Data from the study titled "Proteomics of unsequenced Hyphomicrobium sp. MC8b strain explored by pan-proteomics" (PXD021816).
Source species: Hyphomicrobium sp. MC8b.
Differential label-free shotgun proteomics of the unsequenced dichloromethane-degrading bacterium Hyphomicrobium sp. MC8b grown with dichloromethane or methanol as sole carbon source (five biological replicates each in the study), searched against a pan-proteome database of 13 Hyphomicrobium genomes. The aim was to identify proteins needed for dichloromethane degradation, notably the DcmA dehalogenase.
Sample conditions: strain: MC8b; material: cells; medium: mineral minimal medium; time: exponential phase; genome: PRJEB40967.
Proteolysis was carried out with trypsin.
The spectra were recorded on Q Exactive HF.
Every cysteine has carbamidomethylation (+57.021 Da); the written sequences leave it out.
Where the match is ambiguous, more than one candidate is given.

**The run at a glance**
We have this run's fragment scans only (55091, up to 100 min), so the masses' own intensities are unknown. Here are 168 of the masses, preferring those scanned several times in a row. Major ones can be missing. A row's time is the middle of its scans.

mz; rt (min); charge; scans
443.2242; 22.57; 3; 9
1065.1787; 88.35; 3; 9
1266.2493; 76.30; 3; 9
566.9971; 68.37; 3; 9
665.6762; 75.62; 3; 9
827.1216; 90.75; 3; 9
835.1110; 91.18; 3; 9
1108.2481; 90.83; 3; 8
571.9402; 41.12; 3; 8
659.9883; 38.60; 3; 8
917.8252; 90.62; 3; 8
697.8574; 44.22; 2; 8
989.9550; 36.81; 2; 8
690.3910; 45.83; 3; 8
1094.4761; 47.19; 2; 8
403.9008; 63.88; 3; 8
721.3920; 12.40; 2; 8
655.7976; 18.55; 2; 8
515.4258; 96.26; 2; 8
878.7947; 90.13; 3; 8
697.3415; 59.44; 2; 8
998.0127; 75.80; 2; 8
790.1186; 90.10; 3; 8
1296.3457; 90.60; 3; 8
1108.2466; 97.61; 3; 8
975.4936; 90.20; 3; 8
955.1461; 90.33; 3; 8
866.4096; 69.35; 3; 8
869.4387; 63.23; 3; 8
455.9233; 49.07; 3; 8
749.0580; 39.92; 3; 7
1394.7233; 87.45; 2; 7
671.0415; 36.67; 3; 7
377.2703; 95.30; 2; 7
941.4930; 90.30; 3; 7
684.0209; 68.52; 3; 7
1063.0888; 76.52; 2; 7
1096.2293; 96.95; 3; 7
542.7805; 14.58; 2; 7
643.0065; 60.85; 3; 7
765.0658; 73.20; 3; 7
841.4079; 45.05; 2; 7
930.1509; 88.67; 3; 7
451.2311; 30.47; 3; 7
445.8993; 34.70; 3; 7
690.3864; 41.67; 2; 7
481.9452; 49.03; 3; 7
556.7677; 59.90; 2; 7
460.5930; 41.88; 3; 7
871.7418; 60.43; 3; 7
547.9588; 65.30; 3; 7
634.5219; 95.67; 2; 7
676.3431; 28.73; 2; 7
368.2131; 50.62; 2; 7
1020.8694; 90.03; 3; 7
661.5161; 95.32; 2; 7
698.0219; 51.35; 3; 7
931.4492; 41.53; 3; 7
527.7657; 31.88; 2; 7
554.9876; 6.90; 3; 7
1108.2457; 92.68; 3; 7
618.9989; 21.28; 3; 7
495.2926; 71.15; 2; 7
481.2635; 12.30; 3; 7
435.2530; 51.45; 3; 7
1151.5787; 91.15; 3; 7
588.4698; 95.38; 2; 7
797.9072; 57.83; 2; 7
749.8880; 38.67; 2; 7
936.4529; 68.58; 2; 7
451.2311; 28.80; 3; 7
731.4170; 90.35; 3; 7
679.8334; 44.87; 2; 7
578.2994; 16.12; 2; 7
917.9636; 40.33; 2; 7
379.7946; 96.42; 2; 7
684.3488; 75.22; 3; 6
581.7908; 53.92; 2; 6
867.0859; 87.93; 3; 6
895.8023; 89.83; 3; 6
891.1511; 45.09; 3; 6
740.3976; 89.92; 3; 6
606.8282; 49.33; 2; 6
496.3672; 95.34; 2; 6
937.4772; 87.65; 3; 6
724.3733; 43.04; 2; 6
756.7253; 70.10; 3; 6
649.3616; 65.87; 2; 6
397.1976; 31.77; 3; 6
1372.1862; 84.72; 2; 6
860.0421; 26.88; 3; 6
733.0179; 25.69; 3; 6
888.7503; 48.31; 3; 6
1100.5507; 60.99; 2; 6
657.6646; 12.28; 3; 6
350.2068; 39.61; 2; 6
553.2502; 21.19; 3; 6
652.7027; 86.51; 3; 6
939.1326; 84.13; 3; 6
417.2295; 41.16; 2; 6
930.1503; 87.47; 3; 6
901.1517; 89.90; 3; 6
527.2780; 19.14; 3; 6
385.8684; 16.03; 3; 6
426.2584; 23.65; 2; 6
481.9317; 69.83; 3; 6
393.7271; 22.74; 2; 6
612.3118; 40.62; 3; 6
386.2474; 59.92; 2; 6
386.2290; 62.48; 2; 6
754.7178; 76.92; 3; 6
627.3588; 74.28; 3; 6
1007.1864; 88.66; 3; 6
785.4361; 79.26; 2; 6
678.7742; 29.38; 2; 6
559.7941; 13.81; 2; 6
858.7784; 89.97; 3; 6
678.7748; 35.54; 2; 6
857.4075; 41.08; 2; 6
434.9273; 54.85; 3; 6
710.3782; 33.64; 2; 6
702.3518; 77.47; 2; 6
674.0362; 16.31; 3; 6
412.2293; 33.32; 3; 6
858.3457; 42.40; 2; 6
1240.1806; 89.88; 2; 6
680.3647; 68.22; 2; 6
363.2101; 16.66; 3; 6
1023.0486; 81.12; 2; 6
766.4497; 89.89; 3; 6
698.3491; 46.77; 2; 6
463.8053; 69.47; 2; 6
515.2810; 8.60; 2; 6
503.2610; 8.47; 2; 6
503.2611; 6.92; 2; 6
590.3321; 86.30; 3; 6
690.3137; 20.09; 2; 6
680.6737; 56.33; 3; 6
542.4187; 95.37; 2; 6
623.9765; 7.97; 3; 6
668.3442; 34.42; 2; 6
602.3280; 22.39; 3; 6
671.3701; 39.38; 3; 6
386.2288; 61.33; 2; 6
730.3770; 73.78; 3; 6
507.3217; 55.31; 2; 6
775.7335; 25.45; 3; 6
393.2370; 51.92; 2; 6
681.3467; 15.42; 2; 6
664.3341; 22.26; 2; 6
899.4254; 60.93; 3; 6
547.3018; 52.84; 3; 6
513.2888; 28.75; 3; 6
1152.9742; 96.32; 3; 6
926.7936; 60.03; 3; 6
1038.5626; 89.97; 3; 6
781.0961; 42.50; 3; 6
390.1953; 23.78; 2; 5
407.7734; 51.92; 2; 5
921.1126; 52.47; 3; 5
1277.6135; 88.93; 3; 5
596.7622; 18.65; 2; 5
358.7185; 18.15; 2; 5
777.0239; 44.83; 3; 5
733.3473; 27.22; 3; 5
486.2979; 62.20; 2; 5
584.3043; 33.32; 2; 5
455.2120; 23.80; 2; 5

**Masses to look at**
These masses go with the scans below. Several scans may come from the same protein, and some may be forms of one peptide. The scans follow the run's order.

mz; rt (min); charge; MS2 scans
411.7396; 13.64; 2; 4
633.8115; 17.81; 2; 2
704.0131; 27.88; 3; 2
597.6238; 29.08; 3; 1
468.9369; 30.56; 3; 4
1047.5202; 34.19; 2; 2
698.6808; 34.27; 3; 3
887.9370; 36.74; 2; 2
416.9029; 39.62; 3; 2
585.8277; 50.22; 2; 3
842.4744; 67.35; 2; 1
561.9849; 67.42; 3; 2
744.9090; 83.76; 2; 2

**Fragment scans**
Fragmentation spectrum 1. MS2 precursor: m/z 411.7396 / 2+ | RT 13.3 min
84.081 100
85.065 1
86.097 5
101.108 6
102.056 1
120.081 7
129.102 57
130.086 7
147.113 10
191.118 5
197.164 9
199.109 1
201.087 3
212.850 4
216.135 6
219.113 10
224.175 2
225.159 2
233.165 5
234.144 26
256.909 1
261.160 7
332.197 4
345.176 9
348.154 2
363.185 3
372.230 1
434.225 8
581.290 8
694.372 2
Peptide call: KLFAESK (prob. 0.99)
Fragment assignments:
84.081 → immonium K-NH3
86.097 → immonium L/I
101.108 → a1
102.056 → immonium E
120.081 → immonium F
129.102 → y1-H2O
130.086 → y1-NH3
147.113 → y1
216.135 → y2-H2O
224.175 → b2-H2O
225.159 → b2-NH3
234.144 → y2
332.197 → internal LFA
345.176 → y3-H2O
348.154 → internal FAE
363.185 → y3
372.230 → b3-NH3
434.225 → y4
581.290 → y5
694.372 → y6

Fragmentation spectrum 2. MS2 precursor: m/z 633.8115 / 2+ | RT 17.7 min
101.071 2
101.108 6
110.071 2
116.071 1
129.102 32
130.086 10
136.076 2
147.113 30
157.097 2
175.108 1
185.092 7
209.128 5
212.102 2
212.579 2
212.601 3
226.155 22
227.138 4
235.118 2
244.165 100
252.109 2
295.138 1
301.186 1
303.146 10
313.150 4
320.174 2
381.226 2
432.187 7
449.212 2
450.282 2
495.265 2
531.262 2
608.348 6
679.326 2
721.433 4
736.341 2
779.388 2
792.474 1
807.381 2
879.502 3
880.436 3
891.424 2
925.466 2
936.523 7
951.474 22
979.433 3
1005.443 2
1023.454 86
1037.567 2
Peptide call: YREVMGATDPK (prob. 0.99)
Fragment assignments:
101.108 → immonium K
129.102 → y1-H2O
130.086 → y1-NH3
136.076 → immonium Y
147.113 → y1
226.155 → y2-H2O
227.138 → y2-NH3
244.165 → y2
303.146 → b2-NH3
320.174 → b2
432.187 → b3-NH3
449.212 → b3
531.262 → b4-NH3
679.326 → b5
736.341 → b6
779.388 → a7
807.381 → b7
1005.443 → b9-H2O
1023.454 → b9

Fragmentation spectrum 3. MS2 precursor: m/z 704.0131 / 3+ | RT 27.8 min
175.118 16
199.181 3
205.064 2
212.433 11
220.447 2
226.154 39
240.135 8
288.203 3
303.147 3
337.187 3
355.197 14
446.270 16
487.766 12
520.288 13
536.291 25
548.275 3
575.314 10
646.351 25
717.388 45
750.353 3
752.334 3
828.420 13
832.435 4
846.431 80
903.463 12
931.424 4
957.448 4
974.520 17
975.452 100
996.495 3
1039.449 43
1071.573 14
Peptide call: YREVM[+15.9949]GATDPKEAAEGTIR (prob. 0.99)
Fragment assignments:
175.118 → y1
205.064 → internal M[+15.9949]G
226.154 → internal PK
288.203 → y2
303.147 → b2-NH3
337.187 → internal PKE-H2O
355.197 → internal PKE
446.270 → y4
487.766 → y9++
520.288 → a4
536.291 → y10++
548.275 → b4
575.314 → y5
646.351 → y6
717.388 → y7
752.334 → b6
828.420 → y8-H2O
846.431 → y8
974.520 → y9
975.452 → b9-CH4SO
1039.449 → b9
1071.573 → y10

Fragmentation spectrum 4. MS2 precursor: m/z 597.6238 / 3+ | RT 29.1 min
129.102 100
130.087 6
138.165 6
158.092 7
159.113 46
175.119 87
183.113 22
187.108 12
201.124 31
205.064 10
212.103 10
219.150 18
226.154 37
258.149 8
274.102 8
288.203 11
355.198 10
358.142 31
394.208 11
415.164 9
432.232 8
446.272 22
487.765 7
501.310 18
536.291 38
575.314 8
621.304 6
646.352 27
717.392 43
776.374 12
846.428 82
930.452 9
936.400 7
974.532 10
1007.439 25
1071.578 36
Relative to scan 3, this peptide measures about 319.17 Da lighter. The peaks in common include scan 3's y5, y6, y7, y8, y9, y9++, y10 and y10++.
Peptide call: EVM[+15.9949]GATDPKEAAEGTIR (prob. 0.99)
Fragment assignments:
158.092 → y1-NH3
175.119 → y1
201.124 → a2
205.064 → internal M[+15.9949]G
226.154 → internal PK
288.203 → y2
355.198 → internal PKE
358.142 → b3-H2O
415.164 → b4-H2O
446.272 → y4
487.765 → y9++
536.291 → y10++
575.314 → y5
646.352 → y6
717.392 → y7
846.428 → y8
974.532 → y9
1071.578 → y10

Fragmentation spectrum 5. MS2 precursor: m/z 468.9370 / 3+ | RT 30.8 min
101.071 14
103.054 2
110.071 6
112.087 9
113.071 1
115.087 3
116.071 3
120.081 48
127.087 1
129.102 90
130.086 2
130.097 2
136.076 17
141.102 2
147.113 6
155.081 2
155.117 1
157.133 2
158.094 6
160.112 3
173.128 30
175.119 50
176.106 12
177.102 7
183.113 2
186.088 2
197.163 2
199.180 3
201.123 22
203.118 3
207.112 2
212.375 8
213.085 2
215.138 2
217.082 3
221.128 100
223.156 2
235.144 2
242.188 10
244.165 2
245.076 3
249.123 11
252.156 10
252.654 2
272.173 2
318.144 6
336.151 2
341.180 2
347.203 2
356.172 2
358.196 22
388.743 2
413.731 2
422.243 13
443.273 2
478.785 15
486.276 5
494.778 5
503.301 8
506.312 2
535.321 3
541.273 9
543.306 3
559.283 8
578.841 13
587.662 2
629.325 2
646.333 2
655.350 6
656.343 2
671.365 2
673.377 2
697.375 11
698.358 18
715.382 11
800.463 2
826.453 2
Peptide call: TFSIIKPDATRR (prob. 0.99)
Fragment assignments:
112.087 → immonium R-NH3
120.081 → immonium F
158.094 → y1-NH3
173.128 → internal SI-CO
175.119 → y1
183.113 → internal SI-H2O
201.123 → internal SI
213.085 → internal PD
221.128 → a2
242.188 → internal IK
249.123 → b2
252.156 → y4++
318.144 → b3-H2O
336.151 → b3
341.180 → internal KPD
358.196 → y6++
413.731 → y7-NH3++
422.243 → y7++
478.785 → y8++
486.276 → y4-NH3
503.301 → y4
541.273 → internal PDATR
578.841 → y10++
697.375 → y6-H2O
698.358 → y6-NH3
715.382 → y6
826.453 → y7-NH3

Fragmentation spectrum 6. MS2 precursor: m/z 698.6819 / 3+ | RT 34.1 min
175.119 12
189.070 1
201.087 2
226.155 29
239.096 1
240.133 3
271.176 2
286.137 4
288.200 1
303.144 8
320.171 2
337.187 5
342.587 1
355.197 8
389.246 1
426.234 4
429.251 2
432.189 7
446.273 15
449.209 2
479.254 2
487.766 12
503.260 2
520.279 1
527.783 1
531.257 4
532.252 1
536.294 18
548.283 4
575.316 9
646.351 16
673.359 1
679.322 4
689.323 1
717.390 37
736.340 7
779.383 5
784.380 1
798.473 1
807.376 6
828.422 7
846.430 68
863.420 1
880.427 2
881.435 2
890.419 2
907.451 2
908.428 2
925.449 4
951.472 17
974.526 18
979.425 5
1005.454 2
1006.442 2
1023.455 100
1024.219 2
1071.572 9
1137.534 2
Compared with scan 3, the neutral mass is about 15.99 Da lighter. Shared peaks include scan 3's y5, y6, y7, y8, y9, y9++, y10 and y10++. Moved by the same mass: that scan's b6 to 736.340, b9 to 1023.455.
Peptide call: YREVMGATDPKEAAEGTIR (prob. 0.99)
Fragment assignments:
175.119 → y1
189.070 → internal MG
201.087 → internal EA
226.155 → internal PK
271.176 → y2-NH3
288.200 → y2
303.144 → b2-NH3
320.171 → b2
337.187 → internal PKE-H2O
355.197 → internal PKE
389.246 → y3
426.234 → internal PKEA
429.251 → y4-NH3
432.189 → b3-NH3
446.273 → y4
449.209 → b3
479.254 → y9-NH3++
487.766 → y9++
527.783 → y10-NH3++
531.257 → b4-NH3
536.294 → y10++
548.283 → b4
575.316 → y5
646.351 → y6
679.322 → b5
689.323 → b12++
717.390 → y7
736.340 → b6
779.383 → a7
807.376 → b7
828.422 → y8-H2O
846.430 → y8
880.427 → a8
881.435 → a8 isotope
890.419 → b8-H2O
908.428 → b8
951.472 → b18-H2O++
974.526 → y9
1005.454 → b9-H2O
1006.442 → b9-NH3
1023.455 → b9
1071.572 → y10

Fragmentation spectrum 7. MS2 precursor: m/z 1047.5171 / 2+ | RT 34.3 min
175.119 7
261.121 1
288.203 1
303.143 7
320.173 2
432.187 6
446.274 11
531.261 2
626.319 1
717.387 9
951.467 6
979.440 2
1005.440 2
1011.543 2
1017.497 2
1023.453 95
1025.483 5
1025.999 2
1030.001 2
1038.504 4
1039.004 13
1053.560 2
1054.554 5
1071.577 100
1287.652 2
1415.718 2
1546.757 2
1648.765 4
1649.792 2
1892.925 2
The same neutral mass as scan 6, at another charge and at about the same time. Shared peaks include that scan's b2, b9, y1, y2, y4, y7 and y10.
Peptide call: YREVMGATDPKEAAEGTIR (prob. 0.99)
Fragment assignments:
175.119 → y1
288.203 → y2
303.143 → b2-NH3
320.173 → b2
432.187 → b3-NH3
446.274 → y4
531.261 → b4-NH3
717.387 → y7
951.467 → b18-H2O++
1005.440 → b9-H2O
1023.453 → b9
1038.504 → prec-H2O++
1039.004 → prec-NH3++
1053.560 → y10-H2O
1054.554 → y10-NH3
1071.577 → y10
1287.652 → y12
1415.718 → y14
1546.757 → y15
1648.765 → b15

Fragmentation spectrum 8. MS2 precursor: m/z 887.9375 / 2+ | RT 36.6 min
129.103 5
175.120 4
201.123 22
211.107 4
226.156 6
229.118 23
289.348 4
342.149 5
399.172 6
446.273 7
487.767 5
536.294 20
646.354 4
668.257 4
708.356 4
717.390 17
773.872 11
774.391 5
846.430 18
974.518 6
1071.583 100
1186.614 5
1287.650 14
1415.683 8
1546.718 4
Relative to scan 4, the neutral mass is about 15.99 Da lighter. Recurring here: scan 4's y4, y6, y7, y8, y9, y9++, y10 and y10++.
Peptide call: EVMGATDPKEAAEGTIR (prob. 0.99)
Fragment assignments:
175.120 → y1
201.123 → a2
211.107 → b2-H2O
226.156 → internal PK
229.118 → b2
342.149 → b3-H2O
399.172 → b4-H2O
446.273 → y4
487.767 → y9++
536.294 → y10++
646.354 → y6
708.356 → y14++
717.390 → y7
773.872 → y15++
846.430 → y8
974.518 → y9
1071.583 → y10
1186.614 → y11
1287.650 → y12

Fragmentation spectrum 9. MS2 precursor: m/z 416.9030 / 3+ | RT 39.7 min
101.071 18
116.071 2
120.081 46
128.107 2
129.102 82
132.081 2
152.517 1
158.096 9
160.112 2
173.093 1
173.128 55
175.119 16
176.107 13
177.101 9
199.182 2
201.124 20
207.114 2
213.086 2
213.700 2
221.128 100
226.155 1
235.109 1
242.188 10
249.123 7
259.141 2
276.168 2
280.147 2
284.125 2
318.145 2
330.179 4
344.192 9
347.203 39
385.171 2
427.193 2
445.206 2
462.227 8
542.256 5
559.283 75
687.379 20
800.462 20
Relative to scan 5, the neutral mass is about 156.10 Da lighter. Shared peaks include that scan's b2 and y1. Shifted by that mass, divided by the ion's charge: scan 5's y4 to 347.203 (y3 here), y6 to 559.283 (y5 here), y6++ to 280.147 (y5++ here), y7++ to 344.192 (y6++ here).
Peptide call: TFSIIKPDATR (prob. 0.99)
Fragment assignments:
120.081 → immonium F
173.093 → internal AT
173.128 → internal SI-CO
175.119 → y1
201.124 → internal SI
207.114 → internal FS-CO
213.086 → internal PD
221.128 → a2
226.155 → internal KP
235.109 → internal FS
242.188 → internal IK
249.123 → b2
259.141 → y2-NH3
276.168 → y2
280.147 → y5++
284.125 → internal PDA
318.145 → b3-H2O
330.179 → y3-NH3
344.192 → y6++
347.203 → y3
385.171 → internal PDAT
445.206 → y4-NH3
462.227 → y4
542.256 → y5-NH3
559.283 → y5
687.379 → y6
800.462 → y7

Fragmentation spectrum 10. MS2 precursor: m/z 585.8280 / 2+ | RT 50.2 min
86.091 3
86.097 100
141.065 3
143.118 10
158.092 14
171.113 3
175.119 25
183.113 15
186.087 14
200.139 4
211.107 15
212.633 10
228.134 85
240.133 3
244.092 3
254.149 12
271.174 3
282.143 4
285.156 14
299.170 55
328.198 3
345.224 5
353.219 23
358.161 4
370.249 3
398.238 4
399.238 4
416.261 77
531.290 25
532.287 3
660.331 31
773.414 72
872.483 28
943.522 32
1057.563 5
Peptide call: INAVIEDAGLR (prob. 0.99)
Fragment assignments:
86.097 → immonium L/I
143.118 → internal AV-CO
158.092 → y1-NH3
171.113 → internal AV
175.119 → y1
186.087 → internal NA
200.139 → a2
211.107 → b2-NH3
228.134 → b2
244.092 → internal DAG
271.174 → a3
282.143 → b3-NH3
285.156 → internal NAV
299.170 → b3
328.198 → y3-NH3
345.224 → y3
358.161 → internal IED
398.238 → b4
399.238 → y4-NH3
416.261 → y4
531.290 → y5
660.331 → y6
773.414 → y7
872.483 → y8
943.522 → y9
1057.563 → y10

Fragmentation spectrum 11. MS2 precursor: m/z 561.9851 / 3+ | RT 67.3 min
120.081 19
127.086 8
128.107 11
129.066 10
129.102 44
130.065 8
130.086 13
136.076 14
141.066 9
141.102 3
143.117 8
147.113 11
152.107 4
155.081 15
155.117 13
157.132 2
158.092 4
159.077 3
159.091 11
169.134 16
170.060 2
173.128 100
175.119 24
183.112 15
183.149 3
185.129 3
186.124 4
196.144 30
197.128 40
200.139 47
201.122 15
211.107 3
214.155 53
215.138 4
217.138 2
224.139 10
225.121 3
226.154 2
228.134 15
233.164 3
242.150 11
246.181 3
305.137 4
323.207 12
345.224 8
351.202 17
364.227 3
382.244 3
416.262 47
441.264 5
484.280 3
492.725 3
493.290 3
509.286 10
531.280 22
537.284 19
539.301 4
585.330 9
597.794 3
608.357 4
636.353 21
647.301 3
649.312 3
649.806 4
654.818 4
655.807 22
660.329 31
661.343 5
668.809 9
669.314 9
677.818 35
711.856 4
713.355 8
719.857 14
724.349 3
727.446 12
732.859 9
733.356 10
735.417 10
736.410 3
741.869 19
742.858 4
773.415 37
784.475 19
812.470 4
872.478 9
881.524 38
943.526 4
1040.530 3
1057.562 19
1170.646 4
Against scan 10, the neutral mass is about 513.29 Da heavier. The peaks in common include scan 10's y1, y3, y4, y6, y7, y8, y9 and y10. Moved by the same mass: scan 10's b3 to 812.470 (b8 here).
Peptide call: NLTGKINAVIEDAGLR (prob. 0.99)
Fragment assignments:
158.092 → y1-NH3
175.119 → y1
200.139 → a2
211.107 → b2-NH3
228.134 → b2
242.150 → internal AGL
345.224 → y3
416.262 → y4
660.329 → y6
773.415 → y7
812.470 → b8
872.478 → y8
943.526 → y9
1040.530 → y10-NH3
1057.562 → y10
1170.646 → y11

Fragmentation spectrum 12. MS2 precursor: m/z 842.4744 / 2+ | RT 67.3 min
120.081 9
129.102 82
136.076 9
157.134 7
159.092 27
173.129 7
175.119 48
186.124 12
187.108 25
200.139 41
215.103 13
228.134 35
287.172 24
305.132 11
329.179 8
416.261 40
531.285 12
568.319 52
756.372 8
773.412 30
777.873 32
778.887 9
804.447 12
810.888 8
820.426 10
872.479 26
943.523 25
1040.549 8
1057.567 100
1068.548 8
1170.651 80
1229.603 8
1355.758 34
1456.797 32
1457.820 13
The same neutral mass as scan 11, at another charge and at about the same time. The peaks in common include scan 11's b2, y1, y4, y7, y8, y9, y10 and y11.
Peptide call: NLTGKINAVIEDAGLR (prob. 0.99)
Fragment assignments:
175.119 → y1
186.124 → internal GK
200.139 → a2
228.134 → b2
287.172 → internal TGK
329.179 → b3
416.261 → y4
531.285 → y5
568.319 → b11-H2O++
773.412 → y7
872.479 → y8
943.523 → y9
1040.549 → y10-NH3
1057.567 → y10
1170.651 → y11
1355.758 → y13
1456.797 → y14

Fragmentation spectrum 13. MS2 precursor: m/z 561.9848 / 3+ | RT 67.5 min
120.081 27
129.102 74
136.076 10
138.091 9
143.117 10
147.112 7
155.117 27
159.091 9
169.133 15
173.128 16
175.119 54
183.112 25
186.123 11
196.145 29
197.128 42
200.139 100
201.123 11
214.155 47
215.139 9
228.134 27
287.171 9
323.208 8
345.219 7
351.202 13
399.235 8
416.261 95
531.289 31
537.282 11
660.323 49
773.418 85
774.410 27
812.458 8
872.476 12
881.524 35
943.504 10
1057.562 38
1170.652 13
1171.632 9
The same precursor as scan 11 and at about the same time. Shared peaks include scan 11's y3, y4, y6, y7, y8, y9, y10 and y11.
Peptide call: NLTGKINAVIEDAGLR (prob. 0.99)
Fragment assignments:
175.119 → y1
186.123 → internal GK
197.128 → internal LT-H2O
200.139 → a2
215.139 → internal LT
228.134 → b2
287.171 → internal TGK
345.219 → y3
399.235 → y4-NH3
416.261 → y4
531.289 → y5
660.323 → y6
773.418 → y7
812.458 → b8
872.476 → y8
943.504 → y9
1057.562 → y10
1170.652 → y11

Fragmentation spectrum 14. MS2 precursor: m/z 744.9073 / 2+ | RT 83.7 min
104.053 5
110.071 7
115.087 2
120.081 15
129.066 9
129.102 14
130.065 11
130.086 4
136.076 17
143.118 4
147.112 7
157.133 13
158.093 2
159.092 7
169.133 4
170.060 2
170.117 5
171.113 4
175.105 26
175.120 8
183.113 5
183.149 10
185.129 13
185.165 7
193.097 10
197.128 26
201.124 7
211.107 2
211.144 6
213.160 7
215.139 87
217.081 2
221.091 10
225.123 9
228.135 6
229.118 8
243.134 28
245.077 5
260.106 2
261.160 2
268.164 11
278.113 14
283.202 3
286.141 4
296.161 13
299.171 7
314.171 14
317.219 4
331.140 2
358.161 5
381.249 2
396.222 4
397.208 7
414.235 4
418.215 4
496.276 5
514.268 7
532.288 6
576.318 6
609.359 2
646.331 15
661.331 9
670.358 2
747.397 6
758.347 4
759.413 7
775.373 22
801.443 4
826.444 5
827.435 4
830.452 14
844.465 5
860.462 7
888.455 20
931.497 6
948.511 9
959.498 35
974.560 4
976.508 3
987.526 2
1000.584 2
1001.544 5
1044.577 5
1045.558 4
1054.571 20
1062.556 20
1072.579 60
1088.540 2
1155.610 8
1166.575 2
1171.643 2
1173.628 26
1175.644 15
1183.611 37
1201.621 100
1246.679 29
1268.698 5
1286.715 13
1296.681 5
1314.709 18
Peptide call: EIALNFRLDEIVG (prob. 0.99)
Fragment assignments:
120.081 → immonium F
157.133 → internal IA-CO
175.105 → y2
185.129 → internal IA
185.165 → internal IV-CO
201.124 → internal LD-CO
213.160 → internal IV
215.139 → a2
217.081 → internal DE-CO
225.123 → b2-H2O
228.135 → internal LN
229.118 → internal LD
243.134 → b2
245.077 → internal DE
296.161 → b3-H2O
299.171 → internal ALN
314.171 → b3
358.161 → internal LDE
532.288 → internal FRLD
670.358 → b6-H2O
801.443 → y7
827.435 → b7-NH3
844.465 → b7
931.497 → y8-NH3
948.511 → y8
1044.577 → a9
1054.571 → b9-H2O
1062.556 → y9
1072.579 → b9
1173.628 → a10
1175.644 → y10
1183.611 → b10-H2O
1201.621 → b10
1246.679 → y11
1286.715 → a11
1314.709 → b11

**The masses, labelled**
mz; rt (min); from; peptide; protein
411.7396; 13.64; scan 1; KLFAESK; ndk
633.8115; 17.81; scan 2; YREVMGATDPK; ndk
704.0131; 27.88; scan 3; YREVM[+15.9949]GATDPKEAAEGTIR; ndk
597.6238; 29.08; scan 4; EVM[+15.9949]GATDPKEAAEGTIR; ndk
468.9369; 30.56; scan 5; TFSIIKPDATRR; ndk
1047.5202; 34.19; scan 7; YREVMGATDPKEAAEGTIR; ndk
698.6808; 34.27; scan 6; YREVMGATDPKEAAEGTIR; ndk
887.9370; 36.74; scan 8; EVMGATDPKEAAEGTIR; ndk
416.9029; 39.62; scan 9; TFSIIKPDATR; ndk
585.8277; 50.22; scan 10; INAVIEDAGLR; ndk
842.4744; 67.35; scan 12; NLTGKINAVIEDAGLR; ndk
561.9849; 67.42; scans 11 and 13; NLTGKINAVIEDAGLR; ndk
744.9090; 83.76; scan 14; EIALNFRLDEIVG; ndk

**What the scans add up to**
- Scans 1, 2, 3, 4, 5, 6, 7, 8, 9, 10, 11, 12, 13 and 14: 9 peptides of Nucleoside diphosphate kinase (ndk, A0A1I7NQA4, Hyphomicrobium facile). These scans cover residues 6-33, 86-111 and 128-140 of its 140 residues.